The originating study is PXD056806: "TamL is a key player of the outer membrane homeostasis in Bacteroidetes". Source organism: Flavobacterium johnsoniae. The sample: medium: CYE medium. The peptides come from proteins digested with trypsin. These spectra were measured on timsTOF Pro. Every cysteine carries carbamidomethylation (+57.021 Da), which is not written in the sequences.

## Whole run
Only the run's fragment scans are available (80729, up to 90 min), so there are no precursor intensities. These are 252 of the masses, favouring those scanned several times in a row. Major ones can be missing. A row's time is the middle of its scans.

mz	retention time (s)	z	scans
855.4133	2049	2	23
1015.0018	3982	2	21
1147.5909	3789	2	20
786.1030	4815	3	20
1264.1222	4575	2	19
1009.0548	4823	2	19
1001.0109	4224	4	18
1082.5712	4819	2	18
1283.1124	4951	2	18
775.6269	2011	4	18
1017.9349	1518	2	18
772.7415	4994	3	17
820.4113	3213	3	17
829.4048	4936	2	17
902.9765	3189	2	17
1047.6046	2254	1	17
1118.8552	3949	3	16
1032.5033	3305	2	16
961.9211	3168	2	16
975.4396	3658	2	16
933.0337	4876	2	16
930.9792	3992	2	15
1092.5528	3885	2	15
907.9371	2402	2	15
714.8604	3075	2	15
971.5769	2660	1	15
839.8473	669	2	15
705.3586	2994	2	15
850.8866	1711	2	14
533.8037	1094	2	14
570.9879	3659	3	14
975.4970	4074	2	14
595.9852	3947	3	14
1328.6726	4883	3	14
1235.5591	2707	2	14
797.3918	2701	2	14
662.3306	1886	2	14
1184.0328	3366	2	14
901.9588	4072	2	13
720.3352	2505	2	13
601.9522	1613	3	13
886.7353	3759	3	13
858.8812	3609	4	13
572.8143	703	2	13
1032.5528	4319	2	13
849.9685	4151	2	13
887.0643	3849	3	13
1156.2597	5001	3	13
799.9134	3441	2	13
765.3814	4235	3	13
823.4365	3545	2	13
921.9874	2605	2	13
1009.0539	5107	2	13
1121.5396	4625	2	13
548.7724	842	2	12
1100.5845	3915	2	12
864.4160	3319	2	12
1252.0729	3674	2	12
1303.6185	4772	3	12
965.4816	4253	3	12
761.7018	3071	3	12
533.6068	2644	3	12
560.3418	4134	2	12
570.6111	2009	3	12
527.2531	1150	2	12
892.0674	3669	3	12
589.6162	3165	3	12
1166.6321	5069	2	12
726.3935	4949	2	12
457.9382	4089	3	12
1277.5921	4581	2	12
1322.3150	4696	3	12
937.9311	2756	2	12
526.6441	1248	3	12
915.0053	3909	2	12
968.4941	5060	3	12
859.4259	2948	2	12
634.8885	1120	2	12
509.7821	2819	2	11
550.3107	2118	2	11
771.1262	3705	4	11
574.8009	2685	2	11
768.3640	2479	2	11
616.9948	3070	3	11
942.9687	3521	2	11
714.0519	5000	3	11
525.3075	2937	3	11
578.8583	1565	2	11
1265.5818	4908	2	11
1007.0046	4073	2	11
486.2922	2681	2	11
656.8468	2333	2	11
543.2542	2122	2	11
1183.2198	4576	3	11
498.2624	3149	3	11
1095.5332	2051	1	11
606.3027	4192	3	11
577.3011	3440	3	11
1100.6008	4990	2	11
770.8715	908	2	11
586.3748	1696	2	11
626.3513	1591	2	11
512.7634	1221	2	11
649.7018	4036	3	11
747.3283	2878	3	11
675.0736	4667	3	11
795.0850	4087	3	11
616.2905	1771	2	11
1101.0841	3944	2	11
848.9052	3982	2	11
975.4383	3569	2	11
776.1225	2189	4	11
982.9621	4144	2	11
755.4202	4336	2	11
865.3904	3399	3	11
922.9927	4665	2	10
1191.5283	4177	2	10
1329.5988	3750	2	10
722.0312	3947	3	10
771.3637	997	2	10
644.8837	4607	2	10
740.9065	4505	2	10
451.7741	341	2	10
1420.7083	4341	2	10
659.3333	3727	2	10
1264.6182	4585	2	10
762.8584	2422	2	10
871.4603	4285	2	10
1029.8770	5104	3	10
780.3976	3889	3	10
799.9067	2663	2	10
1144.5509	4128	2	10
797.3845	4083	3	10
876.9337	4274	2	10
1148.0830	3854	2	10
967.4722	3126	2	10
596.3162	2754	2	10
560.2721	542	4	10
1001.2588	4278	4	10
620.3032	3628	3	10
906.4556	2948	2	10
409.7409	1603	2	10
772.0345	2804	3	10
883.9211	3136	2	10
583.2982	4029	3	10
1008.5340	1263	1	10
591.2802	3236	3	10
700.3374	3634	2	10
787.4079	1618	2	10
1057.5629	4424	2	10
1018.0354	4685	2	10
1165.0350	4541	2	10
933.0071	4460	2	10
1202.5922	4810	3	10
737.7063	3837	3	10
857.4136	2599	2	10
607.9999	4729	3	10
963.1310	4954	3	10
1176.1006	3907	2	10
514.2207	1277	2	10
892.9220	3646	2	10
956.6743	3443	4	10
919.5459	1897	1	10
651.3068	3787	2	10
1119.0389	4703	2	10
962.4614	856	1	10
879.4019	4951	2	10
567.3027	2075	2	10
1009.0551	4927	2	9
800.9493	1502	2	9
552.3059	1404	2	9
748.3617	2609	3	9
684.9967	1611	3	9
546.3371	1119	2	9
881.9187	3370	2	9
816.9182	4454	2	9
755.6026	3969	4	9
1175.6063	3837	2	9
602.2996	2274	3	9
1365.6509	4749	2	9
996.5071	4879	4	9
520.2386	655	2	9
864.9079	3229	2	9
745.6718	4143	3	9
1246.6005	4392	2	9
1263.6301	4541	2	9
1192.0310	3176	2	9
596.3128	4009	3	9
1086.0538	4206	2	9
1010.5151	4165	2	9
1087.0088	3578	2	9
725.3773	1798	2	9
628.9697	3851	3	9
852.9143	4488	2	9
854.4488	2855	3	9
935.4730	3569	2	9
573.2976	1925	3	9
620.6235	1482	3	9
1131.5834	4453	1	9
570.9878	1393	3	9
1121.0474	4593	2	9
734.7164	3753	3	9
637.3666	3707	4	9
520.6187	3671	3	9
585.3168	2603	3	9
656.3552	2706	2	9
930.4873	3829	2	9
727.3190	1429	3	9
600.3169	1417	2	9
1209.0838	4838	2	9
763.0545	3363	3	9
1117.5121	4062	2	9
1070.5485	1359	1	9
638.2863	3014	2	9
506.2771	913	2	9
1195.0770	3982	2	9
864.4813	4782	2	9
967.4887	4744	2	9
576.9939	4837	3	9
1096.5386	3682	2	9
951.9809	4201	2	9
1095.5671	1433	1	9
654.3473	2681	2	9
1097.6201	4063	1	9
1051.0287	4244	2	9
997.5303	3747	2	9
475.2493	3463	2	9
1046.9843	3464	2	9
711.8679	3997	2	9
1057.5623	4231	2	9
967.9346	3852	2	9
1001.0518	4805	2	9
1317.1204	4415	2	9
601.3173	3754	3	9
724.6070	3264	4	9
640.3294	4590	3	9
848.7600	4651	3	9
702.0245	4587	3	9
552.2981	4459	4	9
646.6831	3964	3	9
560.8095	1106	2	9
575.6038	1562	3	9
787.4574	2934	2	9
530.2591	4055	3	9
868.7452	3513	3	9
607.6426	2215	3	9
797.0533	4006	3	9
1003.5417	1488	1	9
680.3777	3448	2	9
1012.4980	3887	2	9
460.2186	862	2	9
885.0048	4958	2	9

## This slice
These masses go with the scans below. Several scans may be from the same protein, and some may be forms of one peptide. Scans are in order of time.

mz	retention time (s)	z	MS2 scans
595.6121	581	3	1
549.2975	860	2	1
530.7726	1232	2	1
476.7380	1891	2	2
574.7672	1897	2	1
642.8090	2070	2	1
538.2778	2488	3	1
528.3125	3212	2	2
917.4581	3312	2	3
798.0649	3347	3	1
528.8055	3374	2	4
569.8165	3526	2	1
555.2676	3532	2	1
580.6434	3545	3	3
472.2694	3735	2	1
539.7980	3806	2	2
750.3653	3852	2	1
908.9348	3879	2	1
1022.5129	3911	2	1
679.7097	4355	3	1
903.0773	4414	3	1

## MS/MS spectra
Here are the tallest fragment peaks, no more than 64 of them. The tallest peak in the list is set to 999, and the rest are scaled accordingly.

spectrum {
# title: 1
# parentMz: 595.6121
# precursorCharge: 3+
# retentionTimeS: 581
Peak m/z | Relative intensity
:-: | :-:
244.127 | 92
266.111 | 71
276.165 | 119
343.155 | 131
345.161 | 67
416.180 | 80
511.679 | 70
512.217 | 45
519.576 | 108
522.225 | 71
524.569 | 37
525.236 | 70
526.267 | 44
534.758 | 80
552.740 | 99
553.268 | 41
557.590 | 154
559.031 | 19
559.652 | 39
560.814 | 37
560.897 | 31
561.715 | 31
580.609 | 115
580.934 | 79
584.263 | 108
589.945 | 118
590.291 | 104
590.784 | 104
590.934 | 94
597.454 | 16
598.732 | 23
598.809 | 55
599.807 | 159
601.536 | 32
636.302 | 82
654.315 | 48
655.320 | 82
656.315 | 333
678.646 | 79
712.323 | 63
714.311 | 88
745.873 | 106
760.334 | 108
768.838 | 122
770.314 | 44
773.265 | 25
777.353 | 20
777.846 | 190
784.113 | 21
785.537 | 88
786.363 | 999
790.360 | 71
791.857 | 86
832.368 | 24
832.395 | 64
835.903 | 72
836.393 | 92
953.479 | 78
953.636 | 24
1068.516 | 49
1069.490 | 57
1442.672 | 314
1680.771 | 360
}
Proposed sequence: NVEMDKDNGKQYSTR
ID confidence: 99%
From: Phosphate-selective porin O and P (Fjoh_0105, A5FNS6)
Fragment annotation: 244.127 = internal DK | 276.165 = y2 | 343.155 = b3 | 526.267 = y4 | 534.758 = y9(2+) | 589.945 = parent-17(3+) | 590.291 = y10-17(2+) | 598.809 = y10(2+) | 636.302 = y5-18 | 654.315 = y5 | 656.315 = y11(2+) | 777.353 = y13-18(2+) | 777.846 = y13-17(2+) | 786.363 = y13(2+) | 835.903 = y14(2+) | 953.479 = y8 | 1068.516 = y9 | 1442.672 = y12

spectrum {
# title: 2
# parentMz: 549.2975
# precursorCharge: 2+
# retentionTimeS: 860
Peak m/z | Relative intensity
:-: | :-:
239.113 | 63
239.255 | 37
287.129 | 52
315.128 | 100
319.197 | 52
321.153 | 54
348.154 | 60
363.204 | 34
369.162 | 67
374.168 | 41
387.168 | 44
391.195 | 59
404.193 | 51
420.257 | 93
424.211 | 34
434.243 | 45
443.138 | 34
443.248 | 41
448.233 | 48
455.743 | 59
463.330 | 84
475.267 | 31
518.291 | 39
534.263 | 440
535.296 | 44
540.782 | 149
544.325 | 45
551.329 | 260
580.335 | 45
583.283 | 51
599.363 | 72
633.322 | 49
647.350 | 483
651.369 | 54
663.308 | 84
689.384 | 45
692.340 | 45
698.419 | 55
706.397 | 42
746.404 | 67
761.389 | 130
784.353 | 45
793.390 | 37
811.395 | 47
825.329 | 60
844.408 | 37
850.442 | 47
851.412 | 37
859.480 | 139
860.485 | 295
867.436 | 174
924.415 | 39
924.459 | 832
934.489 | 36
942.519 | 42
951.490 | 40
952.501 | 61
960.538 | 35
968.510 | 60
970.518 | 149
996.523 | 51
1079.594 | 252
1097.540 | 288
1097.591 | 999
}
Proposed sequence: HTLINAEATK
ID confidence: 90%
From: NADH-FMN oxidoreductase RutF, flavin reductase (DIM6/NTAB) family (SAMN05444388_101337, A0A1M5GAY3)
Fragment annotation: 239.113 = b2 | 319.197 = y3 | 540.782 = parent-17(2+) | 633.322 = y6 | 746.404 = y7 | 761.389 = b7-18 | 850.442 = b8 | 859.480 = y8 | 942.519 = y9-18 | 951.490 = b9 | 960.538 = y9 | 1097.591 = parent
Probable second peptide in the scan: TAGGYISNASR (2+, m/z 548.77): 534.263 = y5 | 647.350 = y6 | 867.436 = y8 | 924.459 = y9

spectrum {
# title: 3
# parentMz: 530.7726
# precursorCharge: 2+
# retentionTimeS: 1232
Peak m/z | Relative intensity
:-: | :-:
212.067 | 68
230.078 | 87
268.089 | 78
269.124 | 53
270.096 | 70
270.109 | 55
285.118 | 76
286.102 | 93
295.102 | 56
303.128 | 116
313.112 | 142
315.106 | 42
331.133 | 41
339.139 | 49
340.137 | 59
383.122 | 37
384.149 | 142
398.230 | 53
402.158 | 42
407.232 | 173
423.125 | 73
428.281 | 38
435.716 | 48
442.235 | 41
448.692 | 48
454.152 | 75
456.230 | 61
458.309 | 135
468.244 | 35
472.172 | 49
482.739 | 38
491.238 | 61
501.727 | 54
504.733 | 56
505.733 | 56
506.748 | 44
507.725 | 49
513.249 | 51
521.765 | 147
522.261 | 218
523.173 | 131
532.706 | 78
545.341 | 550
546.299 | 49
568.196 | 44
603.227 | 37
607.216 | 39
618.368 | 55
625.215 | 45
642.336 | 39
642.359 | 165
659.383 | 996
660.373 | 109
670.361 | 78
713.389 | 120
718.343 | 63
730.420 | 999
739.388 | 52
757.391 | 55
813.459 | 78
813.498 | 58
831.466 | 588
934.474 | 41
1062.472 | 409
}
Proposed sequence: DNTANSGLIR
ID confidence: 99%
From: Lipoprotein (SAMN05444388_105245, A0A1M5P7G3)
Fragment annotation: 212.067 = b2-18 | 230.078 = b2 | 303.128 = a3 | 313.112 = b3-18 | 384.149 = b4-18 | 402.158 = b4 | 407.232 = y8-18(2+) | 458.309 = y4 | 521.765 = parent-18(2+) | 522.261 = parent-17(2+) | 545.341 = y5 | 642.359 = y6-17 | 659.383 = y6 | 713.389 = y7-17 | 730.420 = y7 | 813.459 = y8-18 | 831.466 = y8

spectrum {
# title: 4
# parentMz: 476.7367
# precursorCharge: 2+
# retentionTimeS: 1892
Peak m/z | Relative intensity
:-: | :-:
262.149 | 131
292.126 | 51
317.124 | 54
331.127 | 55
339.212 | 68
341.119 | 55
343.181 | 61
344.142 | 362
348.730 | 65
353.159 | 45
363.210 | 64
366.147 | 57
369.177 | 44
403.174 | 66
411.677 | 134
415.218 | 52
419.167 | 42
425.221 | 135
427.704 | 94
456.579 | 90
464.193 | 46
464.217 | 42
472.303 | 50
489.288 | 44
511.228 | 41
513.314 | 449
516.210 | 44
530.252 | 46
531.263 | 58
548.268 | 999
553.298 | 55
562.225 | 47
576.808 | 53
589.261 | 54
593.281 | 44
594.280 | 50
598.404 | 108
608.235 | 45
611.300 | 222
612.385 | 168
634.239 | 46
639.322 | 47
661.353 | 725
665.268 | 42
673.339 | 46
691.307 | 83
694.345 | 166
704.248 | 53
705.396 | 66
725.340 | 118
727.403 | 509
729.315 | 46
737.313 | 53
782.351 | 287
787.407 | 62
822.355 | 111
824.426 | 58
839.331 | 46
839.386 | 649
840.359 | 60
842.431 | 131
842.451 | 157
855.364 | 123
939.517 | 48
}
Proposed sequence: LGGNWYSR
ID confidence: 99%
From: NADH-FMN oxidoreductase RutF, flavin reductase (DIM6/NTAB) family (SAMN05444388_101337, A0A1M5GAY3)
Fragment annotation: 262.149 = y2 | 411.677 = y7-17(2+) | 425.221 = y3 | 464.193 = internal NWY | 511.228 = b5-17 | 593.281 = y4-18 | 611.300 = y4 | 691.307 = b6 | 725.340 = y5 | 782.351 = y6 | 822.355 = y7-17 | 839.386 = y7

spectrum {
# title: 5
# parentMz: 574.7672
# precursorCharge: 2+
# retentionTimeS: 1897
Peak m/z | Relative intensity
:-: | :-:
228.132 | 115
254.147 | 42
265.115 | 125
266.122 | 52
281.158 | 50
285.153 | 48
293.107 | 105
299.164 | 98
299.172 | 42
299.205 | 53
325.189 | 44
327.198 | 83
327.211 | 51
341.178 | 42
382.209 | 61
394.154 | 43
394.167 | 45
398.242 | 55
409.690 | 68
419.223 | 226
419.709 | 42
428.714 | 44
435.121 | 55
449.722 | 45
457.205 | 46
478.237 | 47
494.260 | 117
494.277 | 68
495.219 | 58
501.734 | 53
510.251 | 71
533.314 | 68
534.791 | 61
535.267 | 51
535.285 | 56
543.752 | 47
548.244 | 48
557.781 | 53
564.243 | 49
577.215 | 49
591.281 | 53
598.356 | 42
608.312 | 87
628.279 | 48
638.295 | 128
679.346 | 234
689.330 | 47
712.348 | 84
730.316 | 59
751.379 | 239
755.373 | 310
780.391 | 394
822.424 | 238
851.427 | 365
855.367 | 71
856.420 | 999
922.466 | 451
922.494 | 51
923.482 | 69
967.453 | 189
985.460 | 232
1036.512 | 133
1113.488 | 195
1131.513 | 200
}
Proposed sequence: YETFNPSYK
ID confidence: 99%
From: Phosphate-selective porin O and P (Fjoh_0105, A5FNS6)
Fragment annotation: 265.115 = a2 | 419.709 = y7-18(2+) | 428.714 = y7(2+) | 494.260 = y4 | 591.281 = y5-17 | 755.373 = y6 | 856.420 = y7 | 967.453 = y8-18 | 985.460 = y8
Probable second peptide in the scan: INAATM[Oxidation]IGQSK (2+, m/z 575.30): 228.132 = b2 | 299.172 = b3 | 419.223 = y4 | 679.346 = y6 | 780.391 = y7 | 851.427 = y8 | 922.466 = y9 | 1036.512 = y10

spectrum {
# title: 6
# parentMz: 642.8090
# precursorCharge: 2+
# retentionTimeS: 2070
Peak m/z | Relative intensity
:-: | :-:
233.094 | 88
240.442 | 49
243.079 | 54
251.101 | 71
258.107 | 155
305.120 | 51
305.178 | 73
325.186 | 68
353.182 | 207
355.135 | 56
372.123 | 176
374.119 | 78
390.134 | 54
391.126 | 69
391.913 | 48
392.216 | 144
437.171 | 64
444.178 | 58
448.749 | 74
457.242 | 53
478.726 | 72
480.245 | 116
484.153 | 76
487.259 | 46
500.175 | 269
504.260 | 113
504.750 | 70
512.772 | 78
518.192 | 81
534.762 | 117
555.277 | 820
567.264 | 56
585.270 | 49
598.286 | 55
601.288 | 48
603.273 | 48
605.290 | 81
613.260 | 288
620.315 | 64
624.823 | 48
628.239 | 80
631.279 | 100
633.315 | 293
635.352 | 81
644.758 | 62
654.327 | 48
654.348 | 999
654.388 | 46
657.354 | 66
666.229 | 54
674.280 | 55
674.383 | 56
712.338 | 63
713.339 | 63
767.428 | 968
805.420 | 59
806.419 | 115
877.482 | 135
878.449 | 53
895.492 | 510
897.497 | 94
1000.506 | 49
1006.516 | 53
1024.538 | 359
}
Proposed sequence: EMEQIVYSGTK
ID confidence: 99%
From: DNA helicase RecQ (Fjoh_0281, A5FNA4)
Fragment annotation: 233.094 = a2 | 243.079 = b2-18 | 251.101 = internal YS | 258.107 = internal EQ | 305.178 = y3 | 372.123 = b3-18 | 390.134 = b3 | 392.216 = y4 | 500.175 = b4-18 | 504.260 = y9-17(2+) | 512.772 = y9(2+) | 518.192 = b4 | 555.277 = y5 | 613.260 = b5-18 | 631.279 = b5 | 654.348 = y6 | 712.338 = b6-18 | 767.428 = y7 | 877.482 = y8-18 | 895.492 = y8 | 1006.516 = y9-18 | 1024.538 = y9

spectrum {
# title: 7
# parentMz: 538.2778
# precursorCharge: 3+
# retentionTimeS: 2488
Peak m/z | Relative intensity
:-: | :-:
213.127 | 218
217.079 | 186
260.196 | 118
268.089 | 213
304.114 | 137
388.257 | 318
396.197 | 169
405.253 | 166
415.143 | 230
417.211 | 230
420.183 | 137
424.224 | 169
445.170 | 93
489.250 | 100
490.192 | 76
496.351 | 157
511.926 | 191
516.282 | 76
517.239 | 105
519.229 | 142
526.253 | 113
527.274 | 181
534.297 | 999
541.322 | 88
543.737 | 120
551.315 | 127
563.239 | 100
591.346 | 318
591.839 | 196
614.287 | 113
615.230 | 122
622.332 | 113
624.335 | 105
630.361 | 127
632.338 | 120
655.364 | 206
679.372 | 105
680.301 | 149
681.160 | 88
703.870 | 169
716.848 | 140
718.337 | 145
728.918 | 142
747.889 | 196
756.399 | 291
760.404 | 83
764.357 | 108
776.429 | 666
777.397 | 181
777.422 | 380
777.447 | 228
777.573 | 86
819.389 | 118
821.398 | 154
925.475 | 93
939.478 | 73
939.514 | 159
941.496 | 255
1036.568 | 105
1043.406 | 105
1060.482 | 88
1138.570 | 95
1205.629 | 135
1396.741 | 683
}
Proposed sequence: TDSEIKYPQYQLK
ID confidence: 99%
From: Phosphate-selective porin O and P (Fjoh_0105, A5FNS6)
Fragment annotation: 217.079 = b2 | 260.196 = y2 | 304.114 = b3 | 388.257 = y3 | 415.143 = b4-18 | 517.239 = internal PQYQ | 534.297 = y8(2+) | 551.315 = y4 | 655.364 = y10(2+) | 679.372 = y5 | 747.889 = y12-17(2+) | 756.399 = y12(2+) | 776.429 = y6 | 819.389 = b7-18 | 939.478 = y7 | 1396.741 = y11

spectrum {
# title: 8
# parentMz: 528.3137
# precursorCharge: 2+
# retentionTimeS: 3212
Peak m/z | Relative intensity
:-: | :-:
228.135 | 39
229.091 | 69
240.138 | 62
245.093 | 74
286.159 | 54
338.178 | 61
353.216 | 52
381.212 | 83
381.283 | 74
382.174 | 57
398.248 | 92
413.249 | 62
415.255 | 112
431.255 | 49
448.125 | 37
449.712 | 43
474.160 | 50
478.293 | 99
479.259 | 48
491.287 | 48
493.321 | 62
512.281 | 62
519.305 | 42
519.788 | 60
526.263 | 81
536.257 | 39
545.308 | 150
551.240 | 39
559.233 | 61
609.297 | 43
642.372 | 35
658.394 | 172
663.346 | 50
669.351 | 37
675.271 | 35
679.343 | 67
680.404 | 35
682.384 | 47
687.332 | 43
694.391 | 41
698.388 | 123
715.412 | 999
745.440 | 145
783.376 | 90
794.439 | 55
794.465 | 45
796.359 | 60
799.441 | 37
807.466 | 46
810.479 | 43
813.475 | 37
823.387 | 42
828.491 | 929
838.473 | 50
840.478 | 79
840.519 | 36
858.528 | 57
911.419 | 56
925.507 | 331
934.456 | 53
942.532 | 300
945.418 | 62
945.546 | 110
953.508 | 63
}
Proposed sequence: INLGLNGGIGK
ID confidence: 99%
From: Phosphate-selective porin O and P (Fjoh_0105, A5FNS6)
Fragment annotation: 228.135 = b2 | 381.212 = b4-17 | 431.255 = y5 | 493.321 = b5-18 | 519.305 = parent-18(2+) | 545.308 = y6 | 658.394 = y7 | 682.384 = b7 | 698.388 = y8-17 | 715.412 = y8 | 828.491 = y9 | 925.507 = y10-17 | 942.532 = y10

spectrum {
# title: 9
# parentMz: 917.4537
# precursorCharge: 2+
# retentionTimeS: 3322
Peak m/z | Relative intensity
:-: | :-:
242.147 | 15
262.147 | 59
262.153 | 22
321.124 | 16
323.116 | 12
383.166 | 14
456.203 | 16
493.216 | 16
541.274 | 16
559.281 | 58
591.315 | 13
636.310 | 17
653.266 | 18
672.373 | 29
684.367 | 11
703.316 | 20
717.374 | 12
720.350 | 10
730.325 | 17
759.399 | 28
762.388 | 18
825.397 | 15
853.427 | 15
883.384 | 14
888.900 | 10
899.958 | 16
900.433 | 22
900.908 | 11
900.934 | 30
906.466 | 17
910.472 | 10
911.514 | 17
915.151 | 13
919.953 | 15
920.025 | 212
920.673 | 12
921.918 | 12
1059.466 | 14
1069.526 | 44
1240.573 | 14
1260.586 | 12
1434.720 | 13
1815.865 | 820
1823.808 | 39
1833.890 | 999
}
Proposed sequence: QGTNHNLYFSLPAESR
ID confidence: 90%
From: Phosphate-selective porin O and P (Fjoh_0105, A5FNS6)
Fragment annotation: 262.153 = y2 | 383.166 = b4-18 | 456.203 = b8-17(2+) | 541.274 = y5-18 | 559.281 = y5 | 672.373 = y6 | 717.374 = y12(2+) | 759.399 = y7 | 853.427 = y15(2+) | 906.466 = y8 | 1069.526 = y9 | 1833.890 = parent

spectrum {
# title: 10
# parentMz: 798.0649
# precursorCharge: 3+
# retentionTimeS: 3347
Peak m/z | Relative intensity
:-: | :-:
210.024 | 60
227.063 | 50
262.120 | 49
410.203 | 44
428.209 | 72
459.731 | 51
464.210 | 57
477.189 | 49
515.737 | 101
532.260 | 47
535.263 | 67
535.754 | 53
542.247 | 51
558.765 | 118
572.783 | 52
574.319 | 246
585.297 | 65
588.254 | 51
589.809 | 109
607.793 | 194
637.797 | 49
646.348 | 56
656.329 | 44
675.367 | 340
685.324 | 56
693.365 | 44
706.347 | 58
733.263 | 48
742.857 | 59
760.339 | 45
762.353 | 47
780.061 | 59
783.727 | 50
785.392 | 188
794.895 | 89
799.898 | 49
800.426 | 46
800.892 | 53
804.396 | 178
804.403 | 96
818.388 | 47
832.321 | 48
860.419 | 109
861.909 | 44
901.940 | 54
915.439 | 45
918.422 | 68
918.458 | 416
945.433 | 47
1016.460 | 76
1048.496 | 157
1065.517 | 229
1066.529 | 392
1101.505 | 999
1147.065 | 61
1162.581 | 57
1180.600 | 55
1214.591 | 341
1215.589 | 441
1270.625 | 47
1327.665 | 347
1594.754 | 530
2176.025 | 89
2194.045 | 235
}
Proposed sequence: VVGEGKEDTDAIIFNETGTSVT[Dehydrated]K
ID confidence: 30%
Close rivals: VVGEGKEDTDAIIFNETGT[Dehydrated]SVTK (prob. 30%); VVGEGKEDTDAIIFNETGTS[Dehydrated]VTK (prob. 20%); another sequence or form (prob. 20%)
Same sequence; the site is what is uncertain.
From: Lipoprotein (SAMN05444388_105245, A0A1M5P7G3)
Fragment annotation (top candidate): 262.120 = internal FN | 459.731 = y9(2+) | 515.737 = b10(2+) | 542.247 = b11-18(2+) | 574.319 = y6 | 589.809 = y11(2+) | 607.793 = b12(2+) | 646.348 = y12(2+) | 675.367 = y7 | 794.895 = b15(2+) | 804.403 = y8 | 915.439 = b9 | 918.458 = y9 | 1048.496 = y10-17 | 1065.517 = y10 | 1101.505 = b11 | 1147.065 = y22(2+) | 1214.591 = b12 | 1215.589 = b12 isotope | 1327.665 = b13 | 2176.025 = y21-18 | 2194.045 = y21

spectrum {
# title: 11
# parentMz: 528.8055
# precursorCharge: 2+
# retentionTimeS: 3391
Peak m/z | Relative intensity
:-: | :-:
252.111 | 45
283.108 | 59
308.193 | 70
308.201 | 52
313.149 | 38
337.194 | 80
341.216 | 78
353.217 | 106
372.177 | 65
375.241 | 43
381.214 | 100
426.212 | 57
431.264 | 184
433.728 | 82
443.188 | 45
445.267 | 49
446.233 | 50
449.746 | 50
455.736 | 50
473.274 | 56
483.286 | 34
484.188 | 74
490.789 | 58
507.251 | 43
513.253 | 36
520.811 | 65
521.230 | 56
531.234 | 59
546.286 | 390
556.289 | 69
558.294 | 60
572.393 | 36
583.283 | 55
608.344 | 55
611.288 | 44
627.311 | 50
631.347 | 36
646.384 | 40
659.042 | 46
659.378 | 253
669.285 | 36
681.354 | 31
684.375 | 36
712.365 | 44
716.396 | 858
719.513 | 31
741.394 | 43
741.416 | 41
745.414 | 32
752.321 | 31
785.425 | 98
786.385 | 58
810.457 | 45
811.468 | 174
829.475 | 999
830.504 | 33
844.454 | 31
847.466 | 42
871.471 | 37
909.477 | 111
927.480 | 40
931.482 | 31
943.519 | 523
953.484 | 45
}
Compared with scan 8, this peptide measures about 0.98 Da heavier. Recurring here: scan 8's y5. Moved by the same mass: that scan's y6 to 546.286, y7 to 659.378, y8 to 716.396, y9 to 829.475, y10 to 943.519.
Proposed sequence: INLGLN[Deamidated]GGIGK
ID confidence: 99%
From: Phosphate-selective porin O and P (Fjoh_0105, A5FNS6)
Fragment annotation: 341.216 = b3 | 381.214 = b4-17 | 431.264 = y5 | 546.286 = y6 | 608.344 = b6-18 | 659.378 = y7 | 716.396 = y8 | 829.475 = y9 | 943.519 = y10

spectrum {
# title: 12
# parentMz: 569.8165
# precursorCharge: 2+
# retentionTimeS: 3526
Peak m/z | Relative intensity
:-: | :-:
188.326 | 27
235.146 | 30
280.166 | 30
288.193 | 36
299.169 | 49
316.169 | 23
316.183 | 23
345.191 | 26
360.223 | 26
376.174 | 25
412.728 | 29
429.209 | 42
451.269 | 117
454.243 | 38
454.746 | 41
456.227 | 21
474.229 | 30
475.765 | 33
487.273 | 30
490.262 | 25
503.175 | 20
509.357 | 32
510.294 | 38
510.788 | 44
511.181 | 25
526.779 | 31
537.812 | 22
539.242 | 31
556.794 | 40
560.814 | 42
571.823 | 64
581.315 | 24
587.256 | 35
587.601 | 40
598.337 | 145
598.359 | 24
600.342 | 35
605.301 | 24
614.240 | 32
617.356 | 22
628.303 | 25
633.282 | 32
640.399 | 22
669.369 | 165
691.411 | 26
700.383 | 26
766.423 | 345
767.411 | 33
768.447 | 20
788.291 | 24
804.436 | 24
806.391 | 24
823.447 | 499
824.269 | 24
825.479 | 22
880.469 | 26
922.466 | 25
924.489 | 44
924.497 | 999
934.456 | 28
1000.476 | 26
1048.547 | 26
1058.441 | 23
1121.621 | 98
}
Proposed sequence: TITGPAFIYR
ID confidence: 99%
From: Cobalt-zinc-cadmium resistance protein CzcA (SAMN05444388_1218, A0A1M5VXK3)
Fragment annotation: 288.193 = a3 | 316.183 = b3 | 451.269 = y3 | 454.243 = y8-17(2+) | 454.746 = y8-17(2+) isotope | 510.294 = y9-18(2+) | 510.788 = y9-17(2+) | 560.814 = parent-18(2+) | 581.315 = y4-17 | 598.337 = y4 | 669.369 = y5 | 766.423 = y6 | 823.447 = y7 | 924.497 = y8

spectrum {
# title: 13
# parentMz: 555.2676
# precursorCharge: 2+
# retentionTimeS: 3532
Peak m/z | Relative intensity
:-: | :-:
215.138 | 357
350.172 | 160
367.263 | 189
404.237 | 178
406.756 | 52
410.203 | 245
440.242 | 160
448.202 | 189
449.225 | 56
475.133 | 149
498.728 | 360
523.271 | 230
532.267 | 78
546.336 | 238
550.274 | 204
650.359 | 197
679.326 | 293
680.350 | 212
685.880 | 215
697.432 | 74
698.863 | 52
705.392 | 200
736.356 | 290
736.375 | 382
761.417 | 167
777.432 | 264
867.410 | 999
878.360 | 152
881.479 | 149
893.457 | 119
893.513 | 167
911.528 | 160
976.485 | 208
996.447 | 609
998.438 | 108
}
Proposed sequence: IEMGFEIDR
ID confidence: 95%
From: Phosphate-selective porin O and P (Fjoh_0105, A5FNS6)
Fragment annotation: 215.138 = a2 | 498.728 = y8(2+) | 532.267 = y4 | 736.356 = y6 | 867.410 = y7 | 996.447 = y8

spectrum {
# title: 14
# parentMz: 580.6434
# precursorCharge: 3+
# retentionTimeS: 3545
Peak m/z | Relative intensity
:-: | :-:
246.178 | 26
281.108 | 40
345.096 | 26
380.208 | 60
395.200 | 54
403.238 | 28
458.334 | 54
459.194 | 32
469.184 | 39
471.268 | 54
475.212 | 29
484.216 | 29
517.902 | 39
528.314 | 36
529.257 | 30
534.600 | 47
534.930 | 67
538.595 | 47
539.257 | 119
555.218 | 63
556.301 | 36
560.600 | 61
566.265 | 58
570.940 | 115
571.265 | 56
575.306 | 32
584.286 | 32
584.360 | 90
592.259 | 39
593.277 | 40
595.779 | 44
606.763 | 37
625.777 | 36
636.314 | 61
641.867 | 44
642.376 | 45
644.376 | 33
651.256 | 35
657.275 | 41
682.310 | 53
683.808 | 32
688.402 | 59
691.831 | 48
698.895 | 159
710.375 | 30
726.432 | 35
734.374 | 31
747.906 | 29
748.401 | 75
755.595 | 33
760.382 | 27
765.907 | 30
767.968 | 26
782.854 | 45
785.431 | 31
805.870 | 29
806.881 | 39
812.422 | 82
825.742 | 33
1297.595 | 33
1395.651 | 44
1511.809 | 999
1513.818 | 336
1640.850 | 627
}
Proposed sequence: VEDNDIIRPDDLVVK
ID confidence: 99%
From: DNA helicase RecQ (Fjoh_0281, A5FNA4)
Fragment annotation: 246.178 = y2 | 458.334 = y4 | 471.268 = y8(2+) | 484.216 = internal RPDD | 584.286 = b10(2+) | 584.360 = y10(2+) | 641.867 = y11(2+) | 698.895 = y12(2+) | 785.431 = y7 | 812.422 = y14-17(2+) | 1511.809 = y13 | 1640.850 = y14

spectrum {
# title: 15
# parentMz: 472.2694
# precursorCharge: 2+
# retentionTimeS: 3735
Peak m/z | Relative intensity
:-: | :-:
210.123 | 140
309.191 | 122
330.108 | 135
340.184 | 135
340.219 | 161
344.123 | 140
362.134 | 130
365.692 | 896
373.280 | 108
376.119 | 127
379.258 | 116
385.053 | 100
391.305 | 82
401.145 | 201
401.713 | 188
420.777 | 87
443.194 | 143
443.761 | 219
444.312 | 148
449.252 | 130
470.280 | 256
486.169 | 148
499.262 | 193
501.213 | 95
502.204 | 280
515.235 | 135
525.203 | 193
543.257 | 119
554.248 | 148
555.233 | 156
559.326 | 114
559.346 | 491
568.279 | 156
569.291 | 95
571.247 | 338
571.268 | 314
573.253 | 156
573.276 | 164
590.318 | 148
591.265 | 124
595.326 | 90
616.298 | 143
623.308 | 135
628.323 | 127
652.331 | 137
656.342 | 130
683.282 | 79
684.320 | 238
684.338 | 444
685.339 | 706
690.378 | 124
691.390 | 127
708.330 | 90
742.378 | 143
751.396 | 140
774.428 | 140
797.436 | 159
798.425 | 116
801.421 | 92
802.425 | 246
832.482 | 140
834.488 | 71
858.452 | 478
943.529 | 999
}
Proposed sequence: GLT[Dehydrated]MDALIK
ID confidence: 85%
Close rivals: another sequence or form (prob. 15%)
From: DNA helicase RecQ (Fjoh_0281, A5FNA4)
Fragment annotation: 373.280 = y3 | 443.761 = y8(2+) | 444.312 = y4 | 543.257 = a6 | 559.346 = y5 | 571.247 = b6 | 656.342 = a7 | 684.338 = b7 | 690.378 = y6 | 797.436 = b8 | 943.529 = parent

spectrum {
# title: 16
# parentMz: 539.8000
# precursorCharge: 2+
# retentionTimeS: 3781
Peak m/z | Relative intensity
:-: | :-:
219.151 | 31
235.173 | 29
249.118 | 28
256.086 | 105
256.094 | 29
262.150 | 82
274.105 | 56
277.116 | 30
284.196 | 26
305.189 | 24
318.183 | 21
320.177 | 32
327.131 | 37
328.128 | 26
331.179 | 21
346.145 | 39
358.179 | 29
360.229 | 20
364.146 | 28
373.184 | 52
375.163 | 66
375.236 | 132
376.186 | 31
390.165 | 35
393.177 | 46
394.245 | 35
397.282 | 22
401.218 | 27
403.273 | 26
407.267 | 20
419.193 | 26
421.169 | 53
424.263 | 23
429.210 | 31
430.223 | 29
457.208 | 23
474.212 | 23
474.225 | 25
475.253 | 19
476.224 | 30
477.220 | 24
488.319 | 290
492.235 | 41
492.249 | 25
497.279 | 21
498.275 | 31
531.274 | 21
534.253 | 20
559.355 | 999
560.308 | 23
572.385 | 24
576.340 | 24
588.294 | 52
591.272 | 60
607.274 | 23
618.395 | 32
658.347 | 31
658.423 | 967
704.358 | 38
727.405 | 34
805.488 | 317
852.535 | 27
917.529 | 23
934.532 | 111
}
Proposed sequence: GSEFVALISR
ID confidence: 99%
From: DNA helicase RecQ (Fjoh_0281, A5FNA4)
Fragment annotation: 256.094 = b3-18 | 262.150 = y2 | 274.105 = b3 | 277.116 = internal EF | 284.196 = internal VAL | 318.183 = internal FVA | 364.146 = internal SEF | 375.236 = y3 | 376.186 = internal EFV | 393.177 = a4 | 394.245 = y7-18(2+) | 397.282 = internal VALI | 421.169 = b4 | 488.319 = y4 | 559.355 = y5 | 591.272 = b6 | 658.423 = y6 | 704.358 = b7 | 805.488 = y7 | 934.532 = y8

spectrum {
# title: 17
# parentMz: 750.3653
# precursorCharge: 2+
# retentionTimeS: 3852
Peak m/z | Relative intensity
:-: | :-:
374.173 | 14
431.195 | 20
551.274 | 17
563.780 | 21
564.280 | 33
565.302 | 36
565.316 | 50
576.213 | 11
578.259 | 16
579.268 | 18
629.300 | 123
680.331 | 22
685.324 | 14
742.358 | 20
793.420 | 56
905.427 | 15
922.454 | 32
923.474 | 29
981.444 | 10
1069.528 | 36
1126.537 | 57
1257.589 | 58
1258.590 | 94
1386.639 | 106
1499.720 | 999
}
Relative to scan 13, the neutral mass is about 390.20 Da heavier. Moved by the same mass: that scan's y4 to 922.454 (y7 here), y6 to 1126.537 (y9 here), y7 to 1257.589 (y10 here), y8 to 1386.639 (y11 here).
Proposed sequence: IEMGFEIDRFDK
ID confidence: 99%
From: Phosphate-selective porin O and P (Fjoh_0105, A5FNS6)
Fragment annotation: 374.173 = b3 | 431.195 = b4 | 563.780 = y9(2+) | 565.316 = y4 | 578.259 = b5 | 629.300 = y10(2+) | 680.331 = y5 | 793.420 = y6 | 905.427 = y7-17 | 922.454 = y7 | 1069.528 = y8 | 1126.537 = y9 | 1257.589 = y10 | 1386.639 = y11 | 1499.720 = parent

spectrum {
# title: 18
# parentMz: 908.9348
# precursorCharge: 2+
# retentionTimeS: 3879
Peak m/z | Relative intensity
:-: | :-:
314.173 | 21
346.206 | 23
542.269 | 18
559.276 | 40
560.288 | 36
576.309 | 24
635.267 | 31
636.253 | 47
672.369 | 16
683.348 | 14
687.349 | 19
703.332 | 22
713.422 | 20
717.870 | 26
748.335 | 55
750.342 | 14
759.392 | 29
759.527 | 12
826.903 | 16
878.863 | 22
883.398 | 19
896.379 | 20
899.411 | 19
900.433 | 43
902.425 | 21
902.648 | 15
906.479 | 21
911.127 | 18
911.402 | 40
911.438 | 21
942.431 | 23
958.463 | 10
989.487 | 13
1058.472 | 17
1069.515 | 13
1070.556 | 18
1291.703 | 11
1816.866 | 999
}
Relative to scan 9, this peptide measures about 17.04 Da lighter. Shared peaks include scan 9's y5, y6, y7, y8 and y9.
Proposed sequence: [Gln->pyro-Glu]-QGTNHNLYFSLPAESR
ID confidence: 90%
From: Phosphate-selective porin O and P (Fjoh_0105, A5FNS6)
Fragment annotation: 559.276 = y5 | 672.369 = y6 | 748.335 = b7 | 759.392 = y7 | 900.433 = parent-17(2+) | 906.479 = y8 | 911.402 = b8 | 1058.472 = b9 | 1069.515 = y9 | 1816.866 = parent

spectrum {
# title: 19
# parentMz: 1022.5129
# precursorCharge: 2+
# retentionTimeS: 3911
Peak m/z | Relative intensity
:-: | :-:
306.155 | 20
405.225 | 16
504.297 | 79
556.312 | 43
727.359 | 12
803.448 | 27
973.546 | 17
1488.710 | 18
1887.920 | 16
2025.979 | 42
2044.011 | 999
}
Proposed sequence: VGQTGIGNNDDAVEGIVVMR
ID confidence: 90%
From: Cobalt-zinc-cadmium resistance protein CzcA (SAMN05444388_1218, A0A1M5VXK3)
Fragment annotation: 306.155 = y2 | 405.225 = y3 | 504.297 = y4 | 556.312 = b6 | 727.359 = b8 | 803.448 = y7 | 973.546 = y9 | 1488.710 = y14 | 1887.920 = y18 | 2044.011 = parent

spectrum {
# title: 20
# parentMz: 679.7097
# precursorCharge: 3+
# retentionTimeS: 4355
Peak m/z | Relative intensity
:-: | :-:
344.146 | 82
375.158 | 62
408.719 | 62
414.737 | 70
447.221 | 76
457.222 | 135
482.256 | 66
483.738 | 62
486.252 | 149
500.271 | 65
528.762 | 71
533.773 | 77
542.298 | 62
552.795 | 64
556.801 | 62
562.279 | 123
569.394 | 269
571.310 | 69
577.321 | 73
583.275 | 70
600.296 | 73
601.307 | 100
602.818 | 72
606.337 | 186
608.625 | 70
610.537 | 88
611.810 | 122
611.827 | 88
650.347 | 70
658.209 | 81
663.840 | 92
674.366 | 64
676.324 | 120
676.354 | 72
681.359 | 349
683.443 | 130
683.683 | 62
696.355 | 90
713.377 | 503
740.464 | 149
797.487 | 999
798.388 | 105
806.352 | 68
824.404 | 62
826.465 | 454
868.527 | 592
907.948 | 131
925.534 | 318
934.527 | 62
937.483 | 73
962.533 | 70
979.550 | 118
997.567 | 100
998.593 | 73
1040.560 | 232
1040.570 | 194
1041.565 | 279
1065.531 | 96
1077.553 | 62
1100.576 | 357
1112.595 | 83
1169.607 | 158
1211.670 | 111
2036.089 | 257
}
Proposed sequence: KDIENIIVDEAGGNPILVK
ID confidence: 99%
From: Cobalt-zinc-cadmium resistance protein CzcA (SAMN05444388_1218, A0A1M5VXK3)
Fragment annotation: 344.146 = internal VDE | 486.252 = b4 | 556.801 = y11(2+) | 569.394 = y5 | 583.275 = b5-17 | 600.296 = b5 | 606.337 = y12(2+) | 611.827 = b11-18(2+) | 683.443 = y6 | 696.355 = b6-17 | 713.377 = b6 | 740.464 = y7 | 797.487 = y8 | 826.465 = b7 | 868.527 = y9 | 925.534 = b8 | 937.483 = b18-17(2+) | 979.550 = y10-18 | 997.567 = y10 | 1040.560 = b9 | 1041.565 = b9 isotope | 1112.595 = y11 | 1169.607 = b10 | 1211.670 = y12

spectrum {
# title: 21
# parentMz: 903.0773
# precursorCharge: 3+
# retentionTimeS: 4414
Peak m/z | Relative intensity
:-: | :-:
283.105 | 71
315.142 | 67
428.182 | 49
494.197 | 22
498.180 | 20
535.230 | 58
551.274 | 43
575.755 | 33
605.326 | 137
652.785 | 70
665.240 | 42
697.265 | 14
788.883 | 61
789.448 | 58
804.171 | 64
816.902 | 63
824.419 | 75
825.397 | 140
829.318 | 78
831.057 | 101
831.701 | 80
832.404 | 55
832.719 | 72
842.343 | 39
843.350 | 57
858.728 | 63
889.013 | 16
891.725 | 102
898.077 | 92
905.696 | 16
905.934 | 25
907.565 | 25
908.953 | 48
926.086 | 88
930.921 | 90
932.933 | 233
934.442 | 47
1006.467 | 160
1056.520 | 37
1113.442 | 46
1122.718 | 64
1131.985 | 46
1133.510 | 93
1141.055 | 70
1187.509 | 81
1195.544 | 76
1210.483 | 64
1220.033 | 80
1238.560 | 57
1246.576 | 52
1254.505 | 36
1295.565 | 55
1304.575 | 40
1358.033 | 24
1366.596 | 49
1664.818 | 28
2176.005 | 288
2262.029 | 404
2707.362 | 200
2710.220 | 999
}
Proposed sequence: TDTQSYFGSGSDHDEKYWMALLR
ID confidence: 90%
From: DNA helicase RecQ (Fjoh_0281, A5FNA4)
Fragment annotation: 428.182 = b4-18 | 605.326 = y9(2+) | 788.883 = y12(2+) | 789.448 = y6 | 832.404 = y13(2+) | 843.350 = b7 | 932.933 = y16(2+) | 1006.467 = y17(2+) | 1113.442 = b11-18 | 1195.544 = y20(2+) | 2262.029 = y19

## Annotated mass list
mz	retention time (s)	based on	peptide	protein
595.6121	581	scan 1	NVEMDKDNGKQYSTR	Phosphate-selective porin O and P (A5FNS6)
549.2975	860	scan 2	HTLINAEATK	NADH-FMN oxidoreductase RutF, flavin reductase (DIM6/NTAB) family (A0A1M5GAY3)
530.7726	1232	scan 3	DNTANSGLIR	Lipoprotein (A0A1M5P7G3)
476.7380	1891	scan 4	LGGNWYSR	NADH-FMN oxidoreductase RutF, flavin reductase (DIM6/NTAB) family (A0A1M5GAY3)
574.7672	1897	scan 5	YETFNPSYK	Phosphate-selective porin O and P (A5FNS6)
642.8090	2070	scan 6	EMEQIVYSGTK	DNA helicase RecQ (A5FNA4)
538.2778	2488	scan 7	TDSEIKYPQYQLK	Phosphate-selective porin O and P (A5FNS6)
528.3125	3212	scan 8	INLGLNGGIGK	Phosphate-selective porin O and P (A5FNS6)
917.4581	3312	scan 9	QGTNHNLYFSLPAESR	Phosphate-selective porin O and P (A5FNS6)
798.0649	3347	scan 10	VVGEGKEDTDAIIFNETGTSVT[Dehydrated]K (site uncertain)	Lipoprotein (A0A1M5P7G3)
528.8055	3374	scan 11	INLGLN[Deamidated]GGIGK	Phosphate-selective porin O and P (A5FNS6)
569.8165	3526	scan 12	TITGPAFIYR	Cobalt-zinc-cadmium resistance protein CzcA (A0A1M5VXK3)
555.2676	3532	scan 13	IEMGFEIDR	Phosphate-selective porin O and P (A5FNS6)
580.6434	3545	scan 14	VEDNDIIRPDDLVVK	DNA helicase RecQ (A5FNA4)
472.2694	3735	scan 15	GLT[Dehydrated]MDALIK	DNA helicase RecQ (A5FNA4)
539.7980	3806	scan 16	GSEFVALISR	DNA helicase RecQ (A5FNA4)
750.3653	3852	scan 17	IEMGFEIDRFDK	Phosphate-selective porin O and P (A5FNS6)
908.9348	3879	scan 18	[Gln->pyro-Glu]-QGTNHNLYFSLPAESR	Phosphate-selective porin O and P (A5FNS6)
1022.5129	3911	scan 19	VGQTGIGNNDDAVEGIVVMR	Cobalt-zinc-cadmium resistance protein CzcA (A0A1M5VXK3)
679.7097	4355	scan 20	KDIENIIVDEAGGNPILVK	Cobalt-zinc-cadmium resistance protein CzcA (A0A1M5VXK3)
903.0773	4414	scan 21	TDTQSYFGSGSDHDEKYWMALLR	DNA helicase RecQ (A5FNA4)

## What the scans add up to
- Scans 1, 5, 7, 8, 9, 11, 13, 17 and 18: 7 peptides of Phosphate-selective porin O and P (Fjoh_0105, A5FNS6). These scans cover residues 32-44, 198-212, 223-233, 266-281, 317-325 and 350-361 of its 382 residues.
- Scans 2 and 4: 2 peptides of NADH-FMN oxidoreductase RutF, flavin reductase (DIM6/NTAB) family (SAMN05444388_101337, A0A1M5GAY3). These scans cover residues 72-81 and 186-193 of its 291 residues.
- Scans 3 and 10: 2 peptides of Lipoprotein (SAMN05444388_105245, A0A1M5P7G3). These scans cover residues 55-77 and 141-150 of its 182 residues.
- Scans 6, 14, 15, 16 and 21: 5 peptides of DNA helicase RecQ (Fjoh_0281, A5FNA4). These scans cover residues 454-476, 597-606, 608-622 and 652-671 of its 731 residues.
- Scans 12, 19 and 20: 3 peptides of Cobalt-zinc-cadmium resistance protein CzcA (SAMN05444388_1218, A0A1M5VXK3). These scans cover residues 240-258, 271-290 and 803-812 of its 1032 residues.